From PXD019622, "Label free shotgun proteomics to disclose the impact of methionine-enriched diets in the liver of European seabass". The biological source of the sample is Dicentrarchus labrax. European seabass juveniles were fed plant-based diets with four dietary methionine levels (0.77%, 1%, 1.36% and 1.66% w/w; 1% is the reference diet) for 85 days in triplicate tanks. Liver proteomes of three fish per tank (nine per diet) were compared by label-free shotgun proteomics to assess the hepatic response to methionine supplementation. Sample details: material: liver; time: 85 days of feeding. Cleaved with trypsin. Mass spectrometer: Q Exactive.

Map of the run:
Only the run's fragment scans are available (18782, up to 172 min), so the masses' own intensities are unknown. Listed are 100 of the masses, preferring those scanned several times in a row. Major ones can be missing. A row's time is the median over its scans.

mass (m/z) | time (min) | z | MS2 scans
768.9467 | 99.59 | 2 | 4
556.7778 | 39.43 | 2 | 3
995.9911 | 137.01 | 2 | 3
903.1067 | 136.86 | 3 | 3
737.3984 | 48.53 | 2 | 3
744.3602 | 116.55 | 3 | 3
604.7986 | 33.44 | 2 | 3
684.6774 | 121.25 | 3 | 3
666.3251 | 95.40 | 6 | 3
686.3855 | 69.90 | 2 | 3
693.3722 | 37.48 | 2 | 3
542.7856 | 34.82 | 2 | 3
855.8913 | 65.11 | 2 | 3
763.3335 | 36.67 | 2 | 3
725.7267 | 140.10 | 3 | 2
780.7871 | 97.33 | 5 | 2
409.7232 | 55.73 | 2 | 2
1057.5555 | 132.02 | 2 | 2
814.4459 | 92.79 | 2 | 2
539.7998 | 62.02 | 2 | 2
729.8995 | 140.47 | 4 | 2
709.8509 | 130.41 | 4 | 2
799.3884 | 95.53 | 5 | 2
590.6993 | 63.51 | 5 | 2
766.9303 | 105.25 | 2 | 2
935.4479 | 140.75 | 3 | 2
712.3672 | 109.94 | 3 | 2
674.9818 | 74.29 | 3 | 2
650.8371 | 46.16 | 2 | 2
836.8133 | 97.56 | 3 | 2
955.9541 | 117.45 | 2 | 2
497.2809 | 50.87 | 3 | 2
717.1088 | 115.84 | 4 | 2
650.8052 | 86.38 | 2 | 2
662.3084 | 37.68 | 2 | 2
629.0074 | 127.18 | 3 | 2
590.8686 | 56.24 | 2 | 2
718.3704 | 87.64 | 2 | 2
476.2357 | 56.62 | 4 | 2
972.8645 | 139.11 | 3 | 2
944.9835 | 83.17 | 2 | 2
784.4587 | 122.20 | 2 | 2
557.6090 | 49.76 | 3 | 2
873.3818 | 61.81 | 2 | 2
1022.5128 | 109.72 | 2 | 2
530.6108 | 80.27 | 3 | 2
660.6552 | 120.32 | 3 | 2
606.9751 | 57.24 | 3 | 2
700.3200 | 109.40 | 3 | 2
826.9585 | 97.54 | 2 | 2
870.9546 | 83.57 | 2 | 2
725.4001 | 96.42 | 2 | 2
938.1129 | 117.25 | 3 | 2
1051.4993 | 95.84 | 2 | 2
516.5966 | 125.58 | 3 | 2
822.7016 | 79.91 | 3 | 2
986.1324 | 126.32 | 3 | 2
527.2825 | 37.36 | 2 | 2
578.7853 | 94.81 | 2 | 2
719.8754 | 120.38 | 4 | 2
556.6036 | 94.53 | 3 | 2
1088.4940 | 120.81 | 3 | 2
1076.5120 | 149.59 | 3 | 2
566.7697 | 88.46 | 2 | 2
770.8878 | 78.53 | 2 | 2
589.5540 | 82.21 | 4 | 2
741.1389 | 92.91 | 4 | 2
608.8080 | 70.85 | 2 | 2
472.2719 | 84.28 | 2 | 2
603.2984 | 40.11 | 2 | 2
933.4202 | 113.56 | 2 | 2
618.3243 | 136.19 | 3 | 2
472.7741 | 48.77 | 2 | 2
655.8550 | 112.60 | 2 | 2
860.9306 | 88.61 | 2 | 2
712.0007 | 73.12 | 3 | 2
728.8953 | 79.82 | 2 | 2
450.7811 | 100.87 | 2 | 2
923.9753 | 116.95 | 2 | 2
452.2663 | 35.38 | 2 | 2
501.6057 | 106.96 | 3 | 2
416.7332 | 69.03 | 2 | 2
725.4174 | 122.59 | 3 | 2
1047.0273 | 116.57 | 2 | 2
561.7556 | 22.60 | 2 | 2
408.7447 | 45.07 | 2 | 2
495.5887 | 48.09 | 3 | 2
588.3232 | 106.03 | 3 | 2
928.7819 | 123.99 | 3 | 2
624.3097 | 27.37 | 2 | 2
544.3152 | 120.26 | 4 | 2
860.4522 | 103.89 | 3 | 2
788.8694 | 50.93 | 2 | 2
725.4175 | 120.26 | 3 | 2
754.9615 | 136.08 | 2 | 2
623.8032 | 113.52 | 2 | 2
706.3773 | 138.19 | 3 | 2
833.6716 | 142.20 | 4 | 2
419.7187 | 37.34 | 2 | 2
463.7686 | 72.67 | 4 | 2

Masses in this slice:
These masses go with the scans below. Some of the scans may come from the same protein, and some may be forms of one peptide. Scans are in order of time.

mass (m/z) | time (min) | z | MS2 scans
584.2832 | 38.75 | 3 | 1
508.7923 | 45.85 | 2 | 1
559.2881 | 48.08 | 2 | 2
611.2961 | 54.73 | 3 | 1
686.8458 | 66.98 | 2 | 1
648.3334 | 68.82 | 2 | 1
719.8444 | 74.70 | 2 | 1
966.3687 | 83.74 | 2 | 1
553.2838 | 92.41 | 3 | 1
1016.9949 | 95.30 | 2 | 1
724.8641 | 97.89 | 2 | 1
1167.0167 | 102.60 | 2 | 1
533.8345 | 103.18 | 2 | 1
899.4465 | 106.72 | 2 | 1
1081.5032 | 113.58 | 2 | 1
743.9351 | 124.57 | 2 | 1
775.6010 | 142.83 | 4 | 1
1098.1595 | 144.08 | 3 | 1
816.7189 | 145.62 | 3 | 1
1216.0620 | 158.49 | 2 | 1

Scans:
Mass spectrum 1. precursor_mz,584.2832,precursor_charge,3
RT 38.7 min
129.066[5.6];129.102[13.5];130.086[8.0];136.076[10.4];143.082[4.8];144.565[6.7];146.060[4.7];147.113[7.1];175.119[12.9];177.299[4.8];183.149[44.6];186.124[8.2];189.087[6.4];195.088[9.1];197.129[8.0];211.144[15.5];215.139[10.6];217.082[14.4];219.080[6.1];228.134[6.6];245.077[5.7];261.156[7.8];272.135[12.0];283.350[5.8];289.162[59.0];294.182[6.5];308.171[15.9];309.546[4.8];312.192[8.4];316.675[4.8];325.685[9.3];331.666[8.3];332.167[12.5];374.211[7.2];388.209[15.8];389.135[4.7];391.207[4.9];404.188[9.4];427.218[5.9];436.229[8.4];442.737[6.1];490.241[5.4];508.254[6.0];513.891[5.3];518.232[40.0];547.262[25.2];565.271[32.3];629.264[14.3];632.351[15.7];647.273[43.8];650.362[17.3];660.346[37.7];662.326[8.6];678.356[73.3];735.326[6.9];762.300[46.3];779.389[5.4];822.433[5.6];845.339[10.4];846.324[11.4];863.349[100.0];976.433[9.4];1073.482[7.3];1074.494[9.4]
Proposed peptides:
- ELQHGIPITDENDNR, probability 99%
From: Sidoreflexin (sfxn1, A0A8C4H7X4)
Peak assignments: 175.12 -> y1 | 289.16 -> y2 | 404.19 -> y3 | 518.23 -> y4 | 647.27 -> y5 | 762.30 -> y6 | 863.35 -> y7 | 976.43 -> y8 | 1073.48 -> y9 | 508.25 -> b4 | 565.27 -> b5 | 678.36 -> b6 | 388.21 -> b7 2+ | 272.14 -> y2-NH3 | 629.26 -> y5-H2O | 845.34 -> y7-H2O | 846.32 -> y7-NH3 | 490.24 -> b4-H2O | 547.26 -> b5-H2O | 660.35 -> b6-H2O | 215.14 -> a2 | 650.36 -> a6 | 183.15 -> IP-CO internal | 189.09 -> TD-CO internal | 195.09 -> HG internal | 211.14 -> IP internal | 217.08 -> TD internal | 245.08 -> DE internal | 294.18 -> PIT-H2O internal | 308.17 -> HGI internal | 312.19 -> PIT internal | 427.22 -> PITD internal | 436.23 -> LQHG internal | 1074.49 -> y9 13C

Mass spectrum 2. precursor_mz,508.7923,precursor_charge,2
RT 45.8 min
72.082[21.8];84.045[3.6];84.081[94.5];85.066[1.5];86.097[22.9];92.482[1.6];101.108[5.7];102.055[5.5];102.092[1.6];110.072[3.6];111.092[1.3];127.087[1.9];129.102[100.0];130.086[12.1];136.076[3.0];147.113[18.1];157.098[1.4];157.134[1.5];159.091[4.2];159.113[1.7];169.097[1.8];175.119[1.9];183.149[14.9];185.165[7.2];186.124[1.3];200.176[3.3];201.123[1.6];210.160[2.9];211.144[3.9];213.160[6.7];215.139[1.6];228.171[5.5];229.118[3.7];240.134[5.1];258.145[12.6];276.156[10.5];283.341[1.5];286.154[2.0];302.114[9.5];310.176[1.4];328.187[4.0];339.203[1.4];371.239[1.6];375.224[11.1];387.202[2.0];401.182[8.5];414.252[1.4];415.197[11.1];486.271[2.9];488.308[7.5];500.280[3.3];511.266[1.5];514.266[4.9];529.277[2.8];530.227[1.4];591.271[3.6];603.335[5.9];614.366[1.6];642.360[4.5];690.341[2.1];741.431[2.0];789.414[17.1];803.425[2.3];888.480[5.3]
Proposed peptides:
- KVWDIVEK, probability 99%
From: Complement C3 (LOC127354389, A0A8C4HN87)
Peak assignments: 147.11 -> y1 | 276.16 -> y2 | 375.22 -> y3 | 488.31 -> y4 | 603.34 -> y5 | 789.41 -> y6 | 888.48 -> y7 | 228.17 -> b2 | 414.25 -> b3 | 529.28 -> b4 | 642.36 -> b5 | 741.43 -> b6 | 129.10 -> y1-H2O | 130.09 -> y1-NH3 | 258.15 -> y2-H2O | 210.16 -> b2-H2O | 211.14 -> b2-NH3 | 511.27 -> b4-H2O | 101.11 -> a1 | 200.18 -> a2 | 614.37 -> a5 | 500.28 -> prec-NH3 2+ | 328.19 -> DIV internal | 401.18 -> VWD internal | 415.20 -> WDI internal | 514.27 -> VWDI internal | 72.08 -> imm. V | 84.05 -> imm. E-H2O | 84.08 -> imm. K-NH3 | 86.10 -> imm. L/I | 102.06 -> imm. E | 159.09 -> imm. W

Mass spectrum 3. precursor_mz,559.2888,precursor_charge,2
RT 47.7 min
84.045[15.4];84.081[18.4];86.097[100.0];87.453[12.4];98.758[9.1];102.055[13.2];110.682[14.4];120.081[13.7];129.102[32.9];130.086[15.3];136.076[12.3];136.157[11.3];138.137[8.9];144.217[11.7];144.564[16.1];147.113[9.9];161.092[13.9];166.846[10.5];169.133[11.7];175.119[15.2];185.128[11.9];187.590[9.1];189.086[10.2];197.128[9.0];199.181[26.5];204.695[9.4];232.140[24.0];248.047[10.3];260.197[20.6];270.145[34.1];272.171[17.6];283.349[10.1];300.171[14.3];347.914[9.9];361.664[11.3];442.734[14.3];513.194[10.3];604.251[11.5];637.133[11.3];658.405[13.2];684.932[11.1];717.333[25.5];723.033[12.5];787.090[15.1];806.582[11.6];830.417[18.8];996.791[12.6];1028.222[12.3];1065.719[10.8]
Proposed peptides:
- TSVLIC[Carbamidomethyl]PDGR, probability 99%
From: Isocitrate dehydrogenase [NADP] (idh1, A0A8C4IYQ0)
Peak assignments: 175.12 -> y1 | 232.14 -> y2 | 604.25 -> y5 | 717.33 -> y6 | 830.42 -> y7 | 189.09 -> b2 | 270.15 -> b3-H2O | 161.09 -> a2 | 86.10 -> imm. L/I

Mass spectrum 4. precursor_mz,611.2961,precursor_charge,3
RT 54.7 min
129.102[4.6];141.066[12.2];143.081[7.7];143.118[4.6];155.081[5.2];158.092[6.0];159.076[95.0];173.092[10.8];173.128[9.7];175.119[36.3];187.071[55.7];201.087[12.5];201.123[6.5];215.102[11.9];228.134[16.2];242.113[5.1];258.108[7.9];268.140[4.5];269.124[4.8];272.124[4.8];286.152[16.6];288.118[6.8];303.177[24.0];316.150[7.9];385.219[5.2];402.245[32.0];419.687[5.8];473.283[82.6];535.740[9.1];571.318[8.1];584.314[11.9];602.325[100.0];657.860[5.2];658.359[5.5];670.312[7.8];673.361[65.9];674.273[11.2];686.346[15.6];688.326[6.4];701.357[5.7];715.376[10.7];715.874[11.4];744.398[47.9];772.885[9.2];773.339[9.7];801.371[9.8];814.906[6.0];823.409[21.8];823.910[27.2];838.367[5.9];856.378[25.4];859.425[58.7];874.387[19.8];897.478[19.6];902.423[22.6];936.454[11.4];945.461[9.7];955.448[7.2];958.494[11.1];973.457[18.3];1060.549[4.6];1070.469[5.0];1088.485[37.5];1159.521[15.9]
Proposed peptides:
- DATDDRVTVDAAEAVQR, probability 99%
From: Isocitrate dehydrogenase [NADP] (idh1, A0A8C4IYQ0)
Peak assignments: 175.12 -> y1 | 303.18 -> y2 | 402.25 -> y3 | 473.28 -> y4 | 602.33 -> y5 | 673.36 -> y6 | 744.40 -> y7 | 859.43 -> y8 | 958.49 -> y9 | 657.86 -> y12 2+ | 715.38 -> y13 2+ | 772.89 -> y14 2+ | 823.41 -> y15 2+ | 187.07 -> b2 | 288.12 -> b3 | 674.27 -> b6 | 773.34 -> b7 | 874.39 -> b8 | 973.46 -> b9 | 1088.49 -> b10 | 1159.52 -> b11 | 158.09 -> y1-NH3 | 286.15 -> y2-NH3 | 385.22 -> y3-NH3 | 584.31 -> y5-H2O | 856.38 -> b8-H2O | 955.45 -> b9-H2O | 1070.47 -> b10-H2O | 535.74 -> b10-H2O 2+ | 159.08 -> a2 | 945.46 -> a9 | 143.08 -> AA internal | 155.08 -> AT-H2O internal | 173.09 -> AT internal | 173.13 -> VT-CO internal | 201.09 -> AE internal | 201.12 -> VT internal | 215.10 -> VD internal | 228.13 -> VQ internal | 258.11 -> DAA internal | 272.12 -> AAE internal | 316.15 -> TVD internal | 658.36 -> y12 2+ 13C | 715.87 -> y13 2+ 13C | 823.91 -> y15 2+ 13C

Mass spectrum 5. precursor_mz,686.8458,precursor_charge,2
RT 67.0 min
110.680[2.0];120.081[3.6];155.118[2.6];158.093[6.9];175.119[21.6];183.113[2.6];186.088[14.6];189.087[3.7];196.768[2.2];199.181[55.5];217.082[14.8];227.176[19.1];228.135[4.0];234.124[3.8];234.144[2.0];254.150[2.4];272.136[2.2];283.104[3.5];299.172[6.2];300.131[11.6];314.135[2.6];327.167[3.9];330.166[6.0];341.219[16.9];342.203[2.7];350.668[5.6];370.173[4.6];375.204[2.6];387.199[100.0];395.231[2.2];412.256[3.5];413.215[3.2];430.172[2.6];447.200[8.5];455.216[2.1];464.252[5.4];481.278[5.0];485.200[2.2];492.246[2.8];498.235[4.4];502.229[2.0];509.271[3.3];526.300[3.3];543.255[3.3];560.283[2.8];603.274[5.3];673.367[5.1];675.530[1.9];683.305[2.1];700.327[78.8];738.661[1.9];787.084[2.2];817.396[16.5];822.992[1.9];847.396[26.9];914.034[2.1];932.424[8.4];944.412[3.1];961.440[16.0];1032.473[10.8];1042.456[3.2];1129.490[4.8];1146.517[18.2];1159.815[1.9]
Proposed peptides:
- LINANFPTDPDR, probability 99%
From: S-formylglutathione hydrolase (esd, A0A8P4K8E5)
Peak assignments: 175.12 -> y1 | 387.20 -> y3 | 502.23 -> y4 | 603.27 -> y5 | 700.33 -> y6 | 350.67 -> y6 2+ | 847.40 -> y7 | 961.44 -> y8 | 1032.47 -> y9 | 1146.52 -> y10 | 227.18 -> b2 | 341.22 -> b3 | 412.26 -> b4 | 526.30 -> b5 | 673.37 -> b6 | 158.09 -> y1-NH3 | 272.14 -> y2-H2O | 370.17 -> y3-NH3 | 485.20 -> y4-NH3 | 683.31 -> y6-NH3 | 944.41 -> y8-NH3 | 1129.49 -> y10-NH3 | 395.23 -> b4-NH3 | 509.27 -> b5-NH3 | 199.18 -> a2 | 186.09 -> NA internal | 189.09 -> TD-CO internal | 217.08 -> TD internal | 228.14 -> IN internal | 299.17 -> INA internal | 300.13 -> NAN internal | 314.14 -> PTD internal | 413.22 -> INAN internal | 447.20 -> NANF internal | 120.08 -> imm. F

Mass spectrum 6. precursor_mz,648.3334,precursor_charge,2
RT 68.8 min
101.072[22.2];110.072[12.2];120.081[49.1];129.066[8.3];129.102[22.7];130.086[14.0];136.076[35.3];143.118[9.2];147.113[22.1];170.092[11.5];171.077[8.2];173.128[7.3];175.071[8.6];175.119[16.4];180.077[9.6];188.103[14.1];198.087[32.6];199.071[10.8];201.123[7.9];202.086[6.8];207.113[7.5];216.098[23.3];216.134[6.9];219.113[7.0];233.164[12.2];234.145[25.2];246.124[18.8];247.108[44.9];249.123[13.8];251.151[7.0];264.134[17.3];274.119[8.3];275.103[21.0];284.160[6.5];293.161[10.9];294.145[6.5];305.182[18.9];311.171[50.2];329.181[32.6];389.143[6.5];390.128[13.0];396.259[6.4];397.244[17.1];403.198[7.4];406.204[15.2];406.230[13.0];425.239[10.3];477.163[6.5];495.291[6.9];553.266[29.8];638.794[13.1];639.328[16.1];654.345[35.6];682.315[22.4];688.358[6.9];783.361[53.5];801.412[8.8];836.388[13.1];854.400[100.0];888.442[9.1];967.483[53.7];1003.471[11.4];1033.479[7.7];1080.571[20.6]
Proposed peptides:
- QSIIATEFGSSR, probability 99%
From: Inositol-1-monophosphatase (A0A8P4GET4)
Peak assignments: 175.12 -> y1 | 406.20 -> y4 | 682.32 -> y6 | 783.36 -> y7 | 854.40 -> y8 | 967.48 -> y9 | 1080.57 -> y10 | 216.10 -> b2 | 329.18 -> b3 | 836.39 -> y8-H2O | 198.09 -> b2-H2O | 199.07 -> b2-NH3 | 311.17 -> b3-H2O | 425.24 -> b4-NH3 | 495.29 -> b5-H2O | 101.07 -> a1 | 188.10 -> a2 | 639.33 -> prec-H2O 2+ | 173.13 -> SI-CO internal | 175.07 -> SS internal | 201.12 -> SI internal | 120.08 -> imm. F

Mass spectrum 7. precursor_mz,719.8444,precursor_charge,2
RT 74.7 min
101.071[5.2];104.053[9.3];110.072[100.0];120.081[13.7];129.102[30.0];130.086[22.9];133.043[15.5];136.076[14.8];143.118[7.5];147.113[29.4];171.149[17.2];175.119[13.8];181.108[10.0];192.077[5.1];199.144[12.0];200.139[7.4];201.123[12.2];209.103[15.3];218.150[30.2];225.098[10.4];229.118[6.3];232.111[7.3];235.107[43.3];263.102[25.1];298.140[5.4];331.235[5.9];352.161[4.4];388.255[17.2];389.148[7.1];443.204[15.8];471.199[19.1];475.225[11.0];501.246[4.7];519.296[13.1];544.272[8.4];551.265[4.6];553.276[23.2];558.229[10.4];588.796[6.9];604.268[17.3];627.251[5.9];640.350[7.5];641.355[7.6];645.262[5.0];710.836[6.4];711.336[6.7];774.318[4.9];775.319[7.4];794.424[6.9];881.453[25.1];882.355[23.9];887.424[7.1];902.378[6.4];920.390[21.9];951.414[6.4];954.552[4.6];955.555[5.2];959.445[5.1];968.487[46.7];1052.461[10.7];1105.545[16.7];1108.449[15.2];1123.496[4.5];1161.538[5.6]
Proposed peptides:
- DFAHSSFQMGLAK, probability 99%
From: Isocitrate dehydrogenase [NADP] (idh1, A0A8C4IYQ0)
Peak assignments: 147.11 -> y1 | 218.15 -> y2 | 331.24 -> y3 | 388.26 -> y4 | 519.30 -> y5 | 794.42 -> y7 | 881.45 -> y8 | 968.49 -> y9 | 1105.55 -> y10 | 553.28 -> y10 2+ | 588.80 -> y11 2+ | 263.10 -> b2 | 471.20 -> b4 | 558.23 -> b5 | 645.26 -> b6 | 920.39 -> b8 | 1108.45 -> b10 | 129.10 -> y1-H2O | 130.09 -> y1-NH3 | 200.14 -> y2-H2O | 201.12 -> y2-NH3 | 544.27 -> y10-H2O 2+ | 627.25 -> b6-H2O | 774.32 -> b7-H2O | 902.38 -> b8-H2O | 235.11 -> a2 | 443.20 -> a4 | 710.84 -> prec-H2O 2+ | 711.34 -> prec-NH3 2+ | 181.11 -> AH-CO internal | 209.10 -> AH internal | 225.10 -> HS internal | 101.07 -> imm. Q | 104.05 -> imm. M | 110.07 -> imm. H | 120.08 -> imm. F

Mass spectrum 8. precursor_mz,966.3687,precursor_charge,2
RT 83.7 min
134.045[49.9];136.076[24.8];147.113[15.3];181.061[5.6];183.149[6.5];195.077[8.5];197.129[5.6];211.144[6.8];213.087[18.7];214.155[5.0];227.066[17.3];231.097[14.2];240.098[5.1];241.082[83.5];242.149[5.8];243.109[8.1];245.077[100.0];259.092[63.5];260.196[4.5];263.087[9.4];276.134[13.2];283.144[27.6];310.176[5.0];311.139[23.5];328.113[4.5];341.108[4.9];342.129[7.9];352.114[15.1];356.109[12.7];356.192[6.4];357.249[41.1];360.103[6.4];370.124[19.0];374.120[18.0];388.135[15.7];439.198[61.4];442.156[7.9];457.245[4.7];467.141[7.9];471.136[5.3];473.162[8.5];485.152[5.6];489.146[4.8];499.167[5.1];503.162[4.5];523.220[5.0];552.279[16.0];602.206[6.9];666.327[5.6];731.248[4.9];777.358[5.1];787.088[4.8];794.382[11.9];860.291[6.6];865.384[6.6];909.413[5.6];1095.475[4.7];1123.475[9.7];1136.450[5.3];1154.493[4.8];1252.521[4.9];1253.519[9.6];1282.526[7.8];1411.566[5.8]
Proposed peptides:
- YFQINQDDEEEEEED, probability 99%
From: Large ribosomal subunit protein eL22 (RL22, E6ZGH1)
Peak assignments: 134.05 -> y1 | 263.09 -> y2 | 311.14 -> b2 | 439.20 -> b3 | 552.28 -> b4 | 666.33 -> b5 | 794.38 -> b6 | 909.41 -> b7 | 1282.53 -> b10 | 1411.57 -> b11 | 245.08 -> y2-H2O | 374.12 -> y3-H2O | 503.16 -> y4-H2O | 777.36 -> b6-NH3 | 1136.45 -> b9-NH3 | 283.14 -> a2 | 214.16 -> QI-CO internal | 231.10 -> EE-CO internal | 241.08 -> EE-H2O internal | 242.15 -> QI internal | 243.11 -> NQ internal | 259.09 -> EE internal | 276.13 -> FQ internal | 356.19 -> QIN internal | 360.10 -> DDE internal | 370.12 -> EEE-H2O internal | 388.14 -> EEE internal | 473.16 -> NQDD internal | 489.15 -> DDEE internal | 136.08 -> imm. Y

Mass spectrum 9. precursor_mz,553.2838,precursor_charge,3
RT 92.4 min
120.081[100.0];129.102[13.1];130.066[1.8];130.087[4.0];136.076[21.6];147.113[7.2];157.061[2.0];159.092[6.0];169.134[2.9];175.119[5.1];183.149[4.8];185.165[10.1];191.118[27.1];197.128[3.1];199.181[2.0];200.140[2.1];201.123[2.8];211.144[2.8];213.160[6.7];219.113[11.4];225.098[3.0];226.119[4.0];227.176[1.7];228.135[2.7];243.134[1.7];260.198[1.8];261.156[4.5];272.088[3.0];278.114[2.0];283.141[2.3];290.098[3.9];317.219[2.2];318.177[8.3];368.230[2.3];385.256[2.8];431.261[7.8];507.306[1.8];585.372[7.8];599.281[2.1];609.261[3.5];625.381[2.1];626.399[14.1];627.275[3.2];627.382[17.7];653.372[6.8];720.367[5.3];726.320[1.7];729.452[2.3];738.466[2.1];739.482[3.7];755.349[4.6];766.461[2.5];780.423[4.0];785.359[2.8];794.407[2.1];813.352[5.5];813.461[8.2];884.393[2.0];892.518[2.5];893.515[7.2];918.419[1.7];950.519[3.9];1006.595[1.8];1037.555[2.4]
Proposed peptides:
- FASSDLSHWPVLGNK, probability 99%
From: Complement C3 (LOC127354389, A0A8C4HN87)
Peak assignments: 147.11 -> y1 | 261.16 -> y2 | 318.18 -> y3 | 431.26 -> y4 | 627.38 -> y6 | 813.46 -> y7 | 950.52 -> y8 | 1037.56 -> y9 | 720.37 -> y13 2+ | 219.11 -> b2 | 129.10 -> y1-H2O | 130.09 -> y1-NH3 | 191.12 -> a2 | 169.13 -> PV-CO internal | 185.17 -> VL-CO internal | 197.13 -> PV internal | 201.12 -> LS internal | 213.16 -> VL internal | 225.10 -> SH internal | 272.09 -> SSD-H2O internal | 290.10 -> SSD internal | 120.08 -> imm. F | 159.09 -> imm. W
Likely interfering peptide: LRPASQLYNIIEIK [z=3] - 260.20 -> y2 | 653.37 -> b6 | 729.45 -> y6 | 766.46 -> b7 | 892.52 -> y7

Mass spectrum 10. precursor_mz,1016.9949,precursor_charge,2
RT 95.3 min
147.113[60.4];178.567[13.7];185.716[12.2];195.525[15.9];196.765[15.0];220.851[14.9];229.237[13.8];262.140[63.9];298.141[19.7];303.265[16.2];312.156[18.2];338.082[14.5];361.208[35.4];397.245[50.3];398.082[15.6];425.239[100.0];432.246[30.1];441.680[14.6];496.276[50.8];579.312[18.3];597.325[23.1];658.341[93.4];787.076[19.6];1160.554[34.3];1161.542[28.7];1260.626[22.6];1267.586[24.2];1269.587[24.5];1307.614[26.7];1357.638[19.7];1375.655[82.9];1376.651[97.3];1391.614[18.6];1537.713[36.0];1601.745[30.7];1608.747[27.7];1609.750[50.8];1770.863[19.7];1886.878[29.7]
Proposed peptides:
- [Gln->pyro-Glu]-QSIIATEFGSSRDPEAVDK, probability 99%
From: Inositol-1-monophosphatase (A0A8P4GET4)
Peak assignments: 147.11 -> y1 | 262.14 -> y2 | 361.21 -> y3 | 432.25 -> y4 | 658.34 -> y6 | 1160.55 -> y11 | 1307.61 -> y12 | 1537.71 -> y14 | 1608.75 -> y15 | 312.16 -> b3 | 425.24 -> b4 | 496.28 -> b5 | 597.33 -> b6 | 1260.63 -> b12 | 1375.66 -> b13 | 1601.75 -> b15 | 1886.88 -> b18 | 579.31 -> b6-H2O | 1357.64 -> b13-H2O | 397.25 -> a4 | 298.14 -> PEA internal | 1376.65 -> b13 13C | 1609.75 -> y15 13C

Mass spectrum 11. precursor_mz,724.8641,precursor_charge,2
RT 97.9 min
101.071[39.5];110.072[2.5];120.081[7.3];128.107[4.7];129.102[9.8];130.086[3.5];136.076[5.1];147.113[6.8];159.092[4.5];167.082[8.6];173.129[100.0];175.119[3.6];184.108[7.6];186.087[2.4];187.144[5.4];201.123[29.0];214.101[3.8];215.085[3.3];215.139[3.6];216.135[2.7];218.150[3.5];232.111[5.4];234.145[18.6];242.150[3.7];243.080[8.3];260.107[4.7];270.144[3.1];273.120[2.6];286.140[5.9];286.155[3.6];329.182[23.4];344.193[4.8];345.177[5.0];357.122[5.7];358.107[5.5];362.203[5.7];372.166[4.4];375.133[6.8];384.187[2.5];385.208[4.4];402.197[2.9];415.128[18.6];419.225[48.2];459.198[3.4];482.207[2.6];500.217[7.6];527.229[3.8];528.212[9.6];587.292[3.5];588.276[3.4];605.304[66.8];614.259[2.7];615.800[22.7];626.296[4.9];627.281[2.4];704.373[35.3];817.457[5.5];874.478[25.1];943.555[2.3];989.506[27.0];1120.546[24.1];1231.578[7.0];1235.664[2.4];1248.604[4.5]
Proposed peptides:
- SIQMDGLVWGQSK, probability 99%
From: Elongation factor 1-beta (A0A8P4K9Q3)
Peak assignments: 147.11 -> y1 | 234.15 -> y2 | 362.20 -> y3 | 419.23 -> y4 | 605.30 -> y5 | 704.37 -> y6 | 817.46 -> y7 | 874.48 -> y8 | 989.51 -> y9 | 1120.55 -> y10 | 1248.60 -> y11 | 201.12 -> b2 | 329.18 -> b3 | 129.10 -> y1-H2O | 130.09 -> y1-NH3 | 216.14 -> y2-H2O | 344.19 -> y3-H2O | 345.18 -> y3-NH3 | 402.20 -> y4-NH3 | 587.29 -> y5-H2O | 588.28 -> y5-NH3 | 1231.58 -> y11-NH3 | 615.80 -> y11-H2O 2+ | 614.26 -> b6-H2O | 173.13 -> a2 | 186.09 -> GQ internal | 232.11 -> QM-CO internal | 242.15 -> IQ internal | 260.11 -> QM internal | 273.12 -> GQS internal | 286.14 -> DGL internal | 286.16 -> VW internal | 372.17 -> WGQ internal | 375.13 -> QMD internal | 385.21 -> DGLV internal | 459.20 -> WGQS internal | 101.07 -> imm. Q | 159.09 -> imm. W

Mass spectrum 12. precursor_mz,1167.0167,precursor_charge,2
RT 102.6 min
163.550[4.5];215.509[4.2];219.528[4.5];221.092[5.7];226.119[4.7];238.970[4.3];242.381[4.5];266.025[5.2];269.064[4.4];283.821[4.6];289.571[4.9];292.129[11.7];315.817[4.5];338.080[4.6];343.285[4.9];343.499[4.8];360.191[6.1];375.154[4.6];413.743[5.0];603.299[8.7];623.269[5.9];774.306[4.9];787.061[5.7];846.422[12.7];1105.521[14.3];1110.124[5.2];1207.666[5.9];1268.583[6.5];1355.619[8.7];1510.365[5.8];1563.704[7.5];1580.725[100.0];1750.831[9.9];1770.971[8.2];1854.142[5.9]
Proposed peptides:
- YGAMC[Carbamidomethyl]GLPQSYC[Carbamidomethyl]VSGVNQWR, probability 90%
From: Dysferlin, limb girdle muscular dystrophy 2B (autosomal recessive) (dysf, A0A8C4H4J8)
Peak assignments: 603.30 -> y4 | 846.42 -> y7 | 1105.52 -> y9 | 1268.58 -> y10 | 1355.62 -> y11 | 1580.73 -> y13 | 1750.83 -> y15 | 221.09 -> b2 | 292.13 -> b3 | 1563.70 -> y13-NH3 | 226.12 -> PQ internal

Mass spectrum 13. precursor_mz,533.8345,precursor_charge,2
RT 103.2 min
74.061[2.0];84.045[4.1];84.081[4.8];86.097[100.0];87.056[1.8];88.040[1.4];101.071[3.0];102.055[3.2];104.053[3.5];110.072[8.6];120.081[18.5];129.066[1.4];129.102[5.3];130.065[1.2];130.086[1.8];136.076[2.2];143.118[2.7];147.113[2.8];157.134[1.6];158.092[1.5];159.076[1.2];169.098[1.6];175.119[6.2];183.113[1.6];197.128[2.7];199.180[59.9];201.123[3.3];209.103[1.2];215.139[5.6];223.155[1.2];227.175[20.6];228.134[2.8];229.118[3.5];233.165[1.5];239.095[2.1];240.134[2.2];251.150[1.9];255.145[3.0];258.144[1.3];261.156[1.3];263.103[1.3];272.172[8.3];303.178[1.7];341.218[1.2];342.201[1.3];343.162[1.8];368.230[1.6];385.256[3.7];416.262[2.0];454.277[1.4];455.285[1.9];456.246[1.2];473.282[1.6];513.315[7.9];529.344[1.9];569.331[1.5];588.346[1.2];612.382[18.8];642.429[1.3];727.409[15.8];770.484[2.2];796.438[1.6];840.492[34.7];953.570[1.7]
Proposed peptides:
- LILDVQLPR, probability 99%
From: Dysferlin, limb girdle muscular dystrophy 2B (autosomal recessive) (dysf, A0A8C4H4J8)
Peak assignments: 175.12 -> y1 | 272.17 -> y2 | 385.26 -> y3 | 513.32 -> y4 | 612.38 -> y5 | 727.41 -> y6 | 840.49 -> y7 | 953.57 -> y8 | 227.18 -> b2 | 455.29 -> b4 | 158.09 -> y1-NH3 | 255.15 -> y2-NH3 | 368.23 -> y3-NH3 | 199.18 -> a2 | 201.12 -> LD-CO internal | 228.13 -> VQ internal | 229.12 -> LD internal | 341.22 -> VQL internal | 342.20 -> ILD internal | 343.16 -> DVQ internal | 456.25 -> LDVQ internal | 84.05 -> imm. Q-NH3 | 86.10 -> imm. L/I | 88.04 -> imm. D | 101.07 -> imm. Q

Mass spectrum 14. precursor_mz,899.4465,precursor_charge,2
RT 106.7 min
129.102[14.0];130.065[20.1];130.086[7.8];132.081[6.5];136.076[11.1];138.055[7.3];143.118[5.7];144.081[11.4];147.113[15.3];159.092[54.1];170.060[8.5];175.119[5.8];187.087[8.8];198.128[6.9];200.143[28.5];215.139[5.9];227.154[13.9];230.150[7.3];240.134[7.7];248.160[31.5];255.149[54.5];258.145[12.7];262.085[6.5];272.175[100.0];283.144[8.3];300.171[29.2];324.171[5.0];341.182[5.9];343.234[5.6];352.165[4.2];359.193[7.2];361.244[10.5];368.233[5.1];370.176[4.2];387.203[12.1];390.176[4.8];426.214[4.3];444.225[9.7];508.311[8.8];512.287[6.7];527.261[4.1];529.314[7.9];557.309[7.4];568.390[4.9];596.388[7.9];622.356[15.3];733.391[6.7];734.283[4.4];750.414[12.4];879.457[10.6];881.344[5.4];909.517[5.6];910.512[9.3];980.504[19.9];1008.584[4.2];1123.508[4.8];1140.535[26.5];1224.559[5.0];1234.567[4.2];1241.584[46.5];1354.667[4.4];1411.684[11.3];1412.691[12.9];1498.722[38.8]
Proposed peptides:
- WLSGLTC[Carbamidomethyl]TEQNFITK, probability 99%
From: S-formylglutathione hydrolase (esd, A0A8P4K8E5)
Peak assignments: 147.11 -> y1 | 248.16 -> y2 | 361.24 -> y3 | 508.31 -> y4 | 622.36 -> y5 | 750.41 -> y6 | 879.46 -> y7 | 980.50 -> y8 | 1140.54 -> y9 | 1241.58 -> y10 | 1354.67 -> y11 | 1411.68 -> y12 | 1498.72 -> y13 | 300.17 -> b2 | 387.20 -> b3 | 444.23 -> b4 | 557.31 -> b5 | 129.10 -> y1-H2O | 130.09 -> y1-NH3 | 230.15 -> y2-H2O | 343.23 -> y3-H2O | 733.39 -> y6-NH3 | 1123.51 -> y9-NH3 | 1224.56 -> y10-NH3 | 426.21 -> b4-H2O | 272.18 -> a2 | 529.31 -> a5 | 215.14 -> LT internal | 240.13 -> LSG-H2O internal | 258.15 -> LSG internal | 262.09 -> TC[Carbamidomethyl] internal | 359.19 -> SGLT internal | 390.18 -> QNF internal | 159.09 -> imm. W | 1412.69 -> y12 13C

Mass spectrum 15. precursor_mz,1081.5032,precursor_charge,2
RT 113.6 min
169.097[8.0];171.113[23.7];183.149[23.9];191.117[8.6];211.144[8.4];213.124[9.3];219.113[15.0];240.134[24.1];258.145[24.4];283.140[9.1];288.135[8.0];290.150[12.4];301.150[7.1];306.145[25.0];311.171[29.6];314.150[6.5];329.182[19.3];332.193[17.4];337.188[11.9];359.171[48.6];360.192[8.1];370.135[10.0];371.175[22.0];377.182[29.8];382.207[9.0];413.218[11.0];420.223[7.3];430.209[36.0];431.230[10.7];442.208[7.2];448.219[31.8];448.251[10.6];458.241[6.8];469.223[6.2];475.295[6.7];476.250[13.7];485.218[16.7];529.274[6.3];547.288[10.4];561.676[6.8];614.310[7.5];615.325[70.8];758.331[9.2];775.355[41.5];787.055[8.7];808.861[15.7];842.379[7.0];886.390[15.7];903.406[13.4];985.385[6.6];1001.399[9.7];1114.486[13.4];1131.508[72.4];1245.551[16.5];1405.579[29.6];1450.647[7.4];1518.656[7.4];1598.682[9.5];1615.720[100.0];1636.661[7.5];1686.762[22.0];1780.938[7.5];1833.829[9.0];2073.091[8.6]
Proposed peptides:
- AVSAFAPIC[Carbamidomethyl]NPMQC[Carbamidomethyl]PWGQK, probability 99%
From: S-formylglutathione hydrolase (esd, A0A8P4K8E5)
Peak assignments: 332.19 -> y3 | 615.33 -> y5 | 775.36 -> y6 | 903.41 -> y7 | 1131.51 -> y9 | 1245.55 -> y10 | 1405.58 -> y11 | 1518.66 -> y12 | 1615.72 -> y13 | 1686.76 -> y14 | 1833.83 -> y15 | 171.11 -> b2 | 258.15 -> b3 | 329.18 -> b4 | 476.25 -> b5 | 547.29 -> b6 | 758.33 -> y6-NH3 | 886.39 -> y7-NH3 | 1114.49 -> y9-NH3 | 1598.68 -> y13-NH3 | 240.13 -> b3-H2O | 311.17 -> b4-H2O | 458.24 -> b5-H2O | 529.27 -> b6-H2O | 169.10 -> AP internal | 183.15 -> PI-CO internal | 191.12 -> AF-CO internal | 211.14 -> PI internal | 219.11 -> AF internal | 288.14 -> SAF-H2O internal | 290.15 -> AFA internal | 306.15 -> SAF internal | 371.18 -> PIC[Carbamidomethyl] internal | 377.18 -> SAFA internal | 469.22 -> PWGQ internal | 485.22 -> PIC[Carbamidomethyl]N internal

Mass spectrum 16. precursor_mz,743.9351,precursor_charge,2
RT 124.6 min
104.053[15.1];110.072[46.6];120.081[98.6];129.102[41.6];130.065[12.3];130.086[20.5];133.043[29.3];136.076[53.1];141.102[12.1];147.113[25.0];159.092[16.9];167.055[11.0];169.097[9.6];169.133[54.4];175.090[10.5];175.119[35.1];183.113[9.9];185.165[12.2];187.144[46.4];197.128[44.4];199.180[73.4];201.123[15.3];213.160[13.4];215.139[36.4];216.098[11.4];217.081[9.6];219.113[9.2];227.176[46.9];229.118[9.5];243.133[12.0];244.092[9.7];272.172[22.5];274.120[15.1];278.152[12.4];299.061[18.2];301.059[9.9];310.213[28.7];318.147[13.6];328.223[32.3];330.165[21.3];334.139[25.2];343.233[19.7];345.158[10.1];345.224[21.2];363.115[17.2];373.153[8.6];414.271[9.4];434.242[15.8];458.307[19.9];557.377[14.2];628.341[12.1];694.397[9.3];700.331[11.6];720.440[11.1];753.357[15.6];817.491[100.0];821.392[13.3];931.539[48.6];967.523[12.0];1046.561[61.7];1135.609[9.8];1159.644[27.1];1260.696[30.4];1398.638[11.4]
Proposed peptides:
- LLTLDNPYVLGIR, probability 99%
From: Pyridine nucleotide-disulfide oxidoreductase domain-containing protein 1 (pyroxd1, A0A8C4DKR4)
Peak assignments: 175.12 -> y1 | 345.22 -> y3 | 458.31 -> y4 | 557.38 -> y5 | 720.44 -> y6 | 817.49 -> y7 | 931.54 -> y8 | 1046.56 -> y9 | 1159.64 -> y10 | 1260.70 -> y11 | 227.18 -> b2 | 328.22 -> b3 | 310.21 -> b3-H2O | 199.18 -> a2 | 330.17 -> TLD internal | 136.08 -> imm. Y

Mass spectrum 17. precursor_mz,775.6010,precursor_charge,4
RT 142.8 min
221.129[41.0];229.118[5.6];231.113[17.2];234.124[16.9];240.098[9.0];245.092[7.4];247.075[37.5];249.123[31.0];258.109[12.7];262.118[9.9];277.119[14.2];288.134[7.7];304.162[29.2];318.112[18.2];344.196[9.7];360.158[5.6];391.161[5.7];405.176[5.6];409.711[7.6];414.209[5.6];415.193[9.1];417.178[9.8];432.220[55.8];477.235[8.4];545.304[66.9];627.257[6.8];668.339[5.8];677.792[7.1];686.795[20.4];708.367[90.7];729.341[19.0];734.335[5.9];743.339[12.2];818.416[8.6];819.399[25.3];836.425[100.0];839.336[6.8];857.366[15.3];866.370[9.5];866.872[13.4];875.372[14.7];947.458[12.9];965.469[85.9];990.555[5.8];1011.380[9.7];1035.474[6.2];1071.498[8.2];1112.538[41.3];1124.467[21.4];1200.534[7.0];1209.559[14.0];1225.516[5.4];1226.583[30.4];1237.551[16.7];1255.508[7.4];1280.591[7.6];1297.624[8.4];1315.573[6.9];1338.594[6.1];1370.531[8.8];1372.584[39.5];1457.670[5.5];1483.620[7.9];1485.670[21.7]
Proposed peptides:
- FTLDC[Carbamidomethyl]THPVEDGIMDAANFEQYLQER, probability 99%
From: Large ribosomal subunit protein eL22 (RL22, E6ZGH1)
Peak assignments: 304.16 -> y2 | 432.22 -> y3 | 545.30 -> y4 | 708.37 -> y5 | 836.43 -> y6 | 965.47 -> y7 | 1112.54 -> y8 | 1226.58 -> y9 | 1297.62 -> y10 | 249.12 -> b2 | 477.24 -> b4 | 875.37 -> b7 | 1071.50 -> b9 | 1200.53 -> b10 | 1315.57 -> b11 | 1372.58 -> b12 | 686.80 -> b12 2+ | 1485.67 -> b13 | 743.34 -> b13 2+ | 866.37 -> b15 2+ | 414.21 -> y3-H2O | 415.19 -> y3-NH3 | 818.42 -> y6-H2O | 819.40 -> y6-NH3 | 409.71 -> y6-H2O 2+ | 947.46 -> y7-H2O | 1209.56 -> y9-NH3 | 1280.59 -> y10-NH3 | 231.11 -> b2-H2O | 344.20 -> b3-H2O | 857.37 -> b7-H2O | 677.79 -> b12-H2O 2+ | 734.34 -> b13-H2O 2+ | 221.13 -> a2 | 1457.67 -> a13 | 229.12 -> LD internal | 234.12 -> NF-CO internal | 240.10 -> EQ-H2O internal | 247.08 -> MD internal | 258.11 -> EQ internal | 262.12 -> NF internal | 277.12 -> FE internal | 318.11 -> MDA internal | 360.16 -> IMD internal | 391.16 -> NFE internal | 405.18 -> FEQ internal | 417.18 -> DGIM internal | 866.87 -> b15 2+ 13C

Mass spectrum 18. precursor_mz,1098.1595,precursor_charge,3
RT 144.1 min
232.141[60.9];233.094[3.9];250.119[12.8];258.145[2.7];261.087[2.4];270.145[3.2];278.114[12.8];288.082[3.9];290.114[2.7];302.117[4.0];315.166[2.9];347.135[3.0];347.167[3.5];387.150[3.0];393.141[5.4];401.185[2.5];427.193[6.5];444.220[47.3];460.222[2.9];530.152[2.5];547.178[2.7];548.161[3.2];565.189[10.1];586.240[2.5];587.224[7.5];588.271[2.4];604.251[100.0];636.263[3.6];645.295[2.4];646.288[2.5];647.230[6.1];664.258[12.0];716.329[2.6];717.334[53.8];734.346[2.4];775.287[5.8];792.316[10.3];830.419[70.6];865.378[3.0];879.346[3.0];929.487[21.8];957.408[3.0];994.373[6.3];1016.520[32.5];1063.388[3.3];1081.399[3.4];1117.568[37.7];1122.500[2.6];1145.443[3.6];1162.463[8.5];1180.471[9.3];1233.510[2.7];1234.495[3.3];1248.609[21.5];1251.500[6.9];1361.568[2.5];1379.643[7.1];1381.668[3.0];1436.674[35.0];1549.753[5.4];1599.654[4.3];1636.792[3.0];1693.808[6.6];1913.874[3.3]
Compared with scan 3, the neutral mass is about 2174.89 Da heavier. Shared peaks include that scan's y2, y5, y6 and y7.
Proposed peptides:
- NYDGDVQSDSVAQGYGSLGMMTSVLIC[Carbamidomethyl]PDGR, probability 99%
From: Isocitrate dehydrogenase [NADP] (idh1, A0A8C4IYQ0)
Peak assignments: 232.14 -> y2 | 347.17 -> y3 | 444.22 -> y4 | 604.25 -> y5 | 717.33 -> y6 | 830.42 -> y7 | 929.49 -> y8 | 1016.52 -> y9 | 1117.57 -> y10 | 1248.61 -> y11 | 1379.64 -> y12 | 1436.67 -> y13 | 1549.75 -> y14 | 1636.79 -> y15 | 1693.81 -> y16 | 278.11 -> b2 | 393.14 -> b3 | 565.19 -> b5 | 664.26 -> b6 | 792.32 -> b7 | 879.35 -> b8 | 994.37 -> b9 | 1081.40 -> b10 | 1180.47 -> b11 | 1599.65 -> b15 | 427.19 -> y4-NH3 | 586.24 -> y5-H2O | 587.22 -> y5-NH3 | 261.09 -> b2-NH3 | 547.18 -> b5-H2O | 548.16 -> b5-NH3 | 647.23 -> b6-NH3 | 775.29 -> b7-NH3 | 1063.39 -> b10-H2O | 1162.46 -> b11-H2O | 1233.51 -> b12-H2O | 1234.50 -> b12-NH3 | 1361.57 -> b13-H2O | 250.12 -> a2 | 636.26 -> a6 | 233.09 -> MT internal | 258.15 -> SVA internal | 288.08 -> DGD internal | 315.17 -> VQS internal | 387.15 -> DGDV internal

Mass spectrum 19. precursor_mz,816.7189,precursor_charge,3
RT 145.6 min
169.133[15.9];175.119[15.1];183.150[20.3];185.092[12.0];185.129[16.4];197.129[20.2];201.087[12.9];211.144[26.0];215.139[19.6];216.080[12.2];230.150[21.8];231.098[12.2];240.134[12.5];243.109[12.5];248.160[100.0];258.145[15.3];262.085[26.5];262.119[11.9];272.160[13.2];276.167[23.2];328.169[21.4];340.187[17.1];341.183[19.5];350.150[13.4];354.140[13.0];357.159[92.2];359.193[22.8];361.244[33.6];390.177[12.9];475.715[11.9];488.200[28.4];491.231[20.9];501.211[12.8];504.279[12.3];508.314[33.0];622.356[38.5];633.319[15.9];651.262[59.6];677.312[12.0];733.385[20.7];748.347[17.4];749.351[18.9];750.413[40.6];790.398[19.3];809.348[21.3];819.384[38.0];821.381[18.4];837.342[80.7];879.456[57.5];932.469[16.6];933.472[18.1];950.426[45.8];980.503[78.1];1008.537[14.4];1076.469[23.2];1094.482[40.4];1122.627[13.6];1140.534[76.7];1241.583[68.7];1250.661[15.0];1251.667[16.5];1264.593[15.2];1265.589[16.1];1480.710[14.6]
Relative to scan 14, the neutral mass is about 650.26 Da heavier. The peaks in common include scan 14's y3, y4, y5, y6, y7, y8, y9 and y10. Moved by the same mass: scan 14's b2 to 950.43 (b7 here), b4 to 1094.48 (b9 here).
Proposed peptides:
- C[Carbamidomethyl]PVMYWLSGLTC[Carbamidomethyl]TEQNFITK, probability 99%
From: S-formylglutathione hydrolase (esd, A0A8P4K8E5)
Peak assignments: 248.16 -> y2 | 361.24 -> y3 | 508.31 -> y4 | 622.36 -> y5 | 750.41 -> y6 | 879.46 -> y7 | 980.50 -> y8 | 1140.53 -> y9 | 1241.58 -> y10 | 357.16 -> b3 | 488.20 -> b4 | 651.26 -> b5 | 837.34 -> b6 | 950.43 -> b7 | 1094.48 -> b9 | 230.15 -> y2-H2O | 733.39 -> y6-NH3 | 1480.71 -> y13-H2O | 1076.47 -> b9-H2O | 809.35 -> a6 | 169.13 -> PV-CO internal | 197.13 -> PV internal | 215.14 -> LT internal | 231.10 -> TE internal | 240.13 -> LSG-H2O internal | 243.11 -> QN internal | 258.15 -> LSG internal | 262.09 -> TC[Carbamidomethyl] internal | 262.12 -> NF internal | 272.16 -> GLT internal | 328.17 -> PVM internal | 350.15 -> YW internal | 359.19 -> SGLT internal | 390.18 -> QNF internal | 491.23 -> PVMY internal | 677.31 -> PVMYW internal | 790.40 -> PVMYWL internal

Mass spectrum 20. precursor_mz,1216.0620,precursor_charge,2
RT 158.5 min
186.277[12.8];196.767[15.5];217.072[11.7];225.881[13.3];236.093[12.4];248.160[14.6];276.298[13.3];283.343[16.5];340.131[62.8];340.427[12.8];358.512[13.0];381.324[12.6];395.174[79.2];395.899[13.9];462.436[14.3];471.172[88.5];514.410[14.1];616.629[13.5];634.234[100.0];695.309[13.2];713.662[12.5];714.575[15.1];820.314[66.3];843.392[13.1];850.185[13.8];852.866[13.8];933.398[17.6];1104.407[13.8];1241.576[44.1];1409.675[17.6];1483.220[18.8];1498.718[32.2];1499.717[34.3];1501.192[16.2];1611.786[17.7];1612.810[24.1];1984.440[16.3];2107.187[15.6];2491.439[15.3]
Proposed peptides:
- C[Pyro-carbamidomethyl]PVMYWLSGLTC[Carbamidomethyl]TEQNFITK, probability 40%
From: S-formylglutathione hydrolase (esd, A0A8P4K8E5), if the peptide is right
Peak assignments: 248.16 -> y2 | 1241.58 -> y10 | 1498.72 -> y13 | 340.13 -> b3 | 471.17 -> b4 | 634.23 -> b5 | 820.31 -> b6 | 933.40 -> b7 | 1499.72 -> y13 13C

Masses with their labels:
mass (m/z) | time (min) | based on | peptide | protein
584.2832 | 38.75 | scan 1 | ELQHGIPITDENDNR | sfxn1
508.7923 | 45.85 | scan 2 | KVWDIVEK | Complement C3 (A0A8C4HN87)
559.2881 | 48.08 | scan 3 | TSVLIC[Carbamidomethyl]PDGR | idh1
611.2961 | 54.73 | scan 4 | DATDDRVTVDAAEAVQR | idh1
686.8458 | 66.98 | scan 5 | LINANFPTDPDR | esd
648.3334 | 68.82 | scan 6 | QSIIATEFGSSR | Inositol-1-monophosphatase (A0A8P4GET4)
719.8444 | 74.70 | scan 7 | DFAHSSFQMGLAK | idh1
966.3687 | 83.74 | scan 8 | YFQINQDDEEEEEED | RL22
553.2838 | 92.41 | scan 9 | FASSDLSHWPVLGNK | Complement C3 (A0A8C4HN87)
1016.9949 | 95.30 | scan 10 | [Gln->pyro-Glu]-QSIIATEFGSSRDPEAVDK | Inositol-1-monophosphatase (A0A8P4GET4)
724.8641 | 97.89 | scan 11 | SIQMDGLVWGQSK | Elongation factor 1-beta (A0A8P4K9Q3)
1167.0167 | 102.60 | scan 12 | YGAMC[Carbamidomethyl]GLPQSYC[Carbamidomethyl]VSGVNQWR | dysf
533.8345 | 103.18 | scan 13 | LILDVQLPR | dysf
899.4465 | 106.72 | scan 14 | WLSGLTC[Carbamidomethyl]TEQNFITK | esd
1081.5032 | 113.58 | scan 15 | AVSAFAPIC[Carbamidomethyl]NPMQC[Carbamidomethyl]PWGQK | esd
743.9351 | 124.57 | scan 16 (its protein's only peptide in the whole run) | LLTLDNPYVLGIR | pyroxd1 (rests on one peptide)
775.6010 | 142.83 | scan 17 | FTLDC[Carbamidomethyl]THPVEDGIMDAANFEQYLQER | RL22
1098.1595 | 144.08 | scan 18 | NYDGDVQSDSVAQGYGSLGMMTSVLIC[Carbamidomethyl]PDGR | idh1
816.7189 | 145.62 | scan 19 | C[Carbamidomethyl]PVMYWLSGLTC[Carbamidomethyl]TEQNFITK | esd
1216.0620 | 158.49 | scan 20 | C[Pyro-carbamidomethyl]PVMYWLSGLTC[Carbamidomethyl]TEQNFITK (only a guess) | esd, if the peptide is right

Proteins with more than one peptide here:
- Scans 2 and 9: 2 peptides of Complement C3 (LOC127354389, A0A8C4HN87). These scans cover residues 602-609 and 1190-1204 of its 1641 residues.
- Scans 3, 4, 7 and 18: 4 peptides of Isocitrate dehydrogenase [NADP] (idh1, A0A8C4IYQ0). These scans cover residues 67-83, 207-219 and 287-317 of its 431 residues.
- Scans 5, 14, 15 and 19: 4 peptides of S-formylglutathione hydrolase (esd, A0A8P4K8E5). These scans cover residues 57-76, 143-154 and 180-198 of its 294 residues. Scan 20 may belong here too.
- Scans 6 and 10: 2 peptides of Inositol-1-monophosphatase (A0A8P4GET4). These scans cover residues 181-199 of its 306 residues.
- Scans 8 and 17: 2 peptides of Large ribosomal subunit protein eL22 (RL22, E6ZGH1). These scans cover residues 23-48 and 116-130 of its 130 residues.
- Scans 12 and 13: 2 peptides of Dysferlin, limb girdle muscular dystrophy 2B (autosomal recessive) (dysf, A0A8C4H4J8). These scans cover residues 1413-1421 and 1728-1747 of its 2138 residues.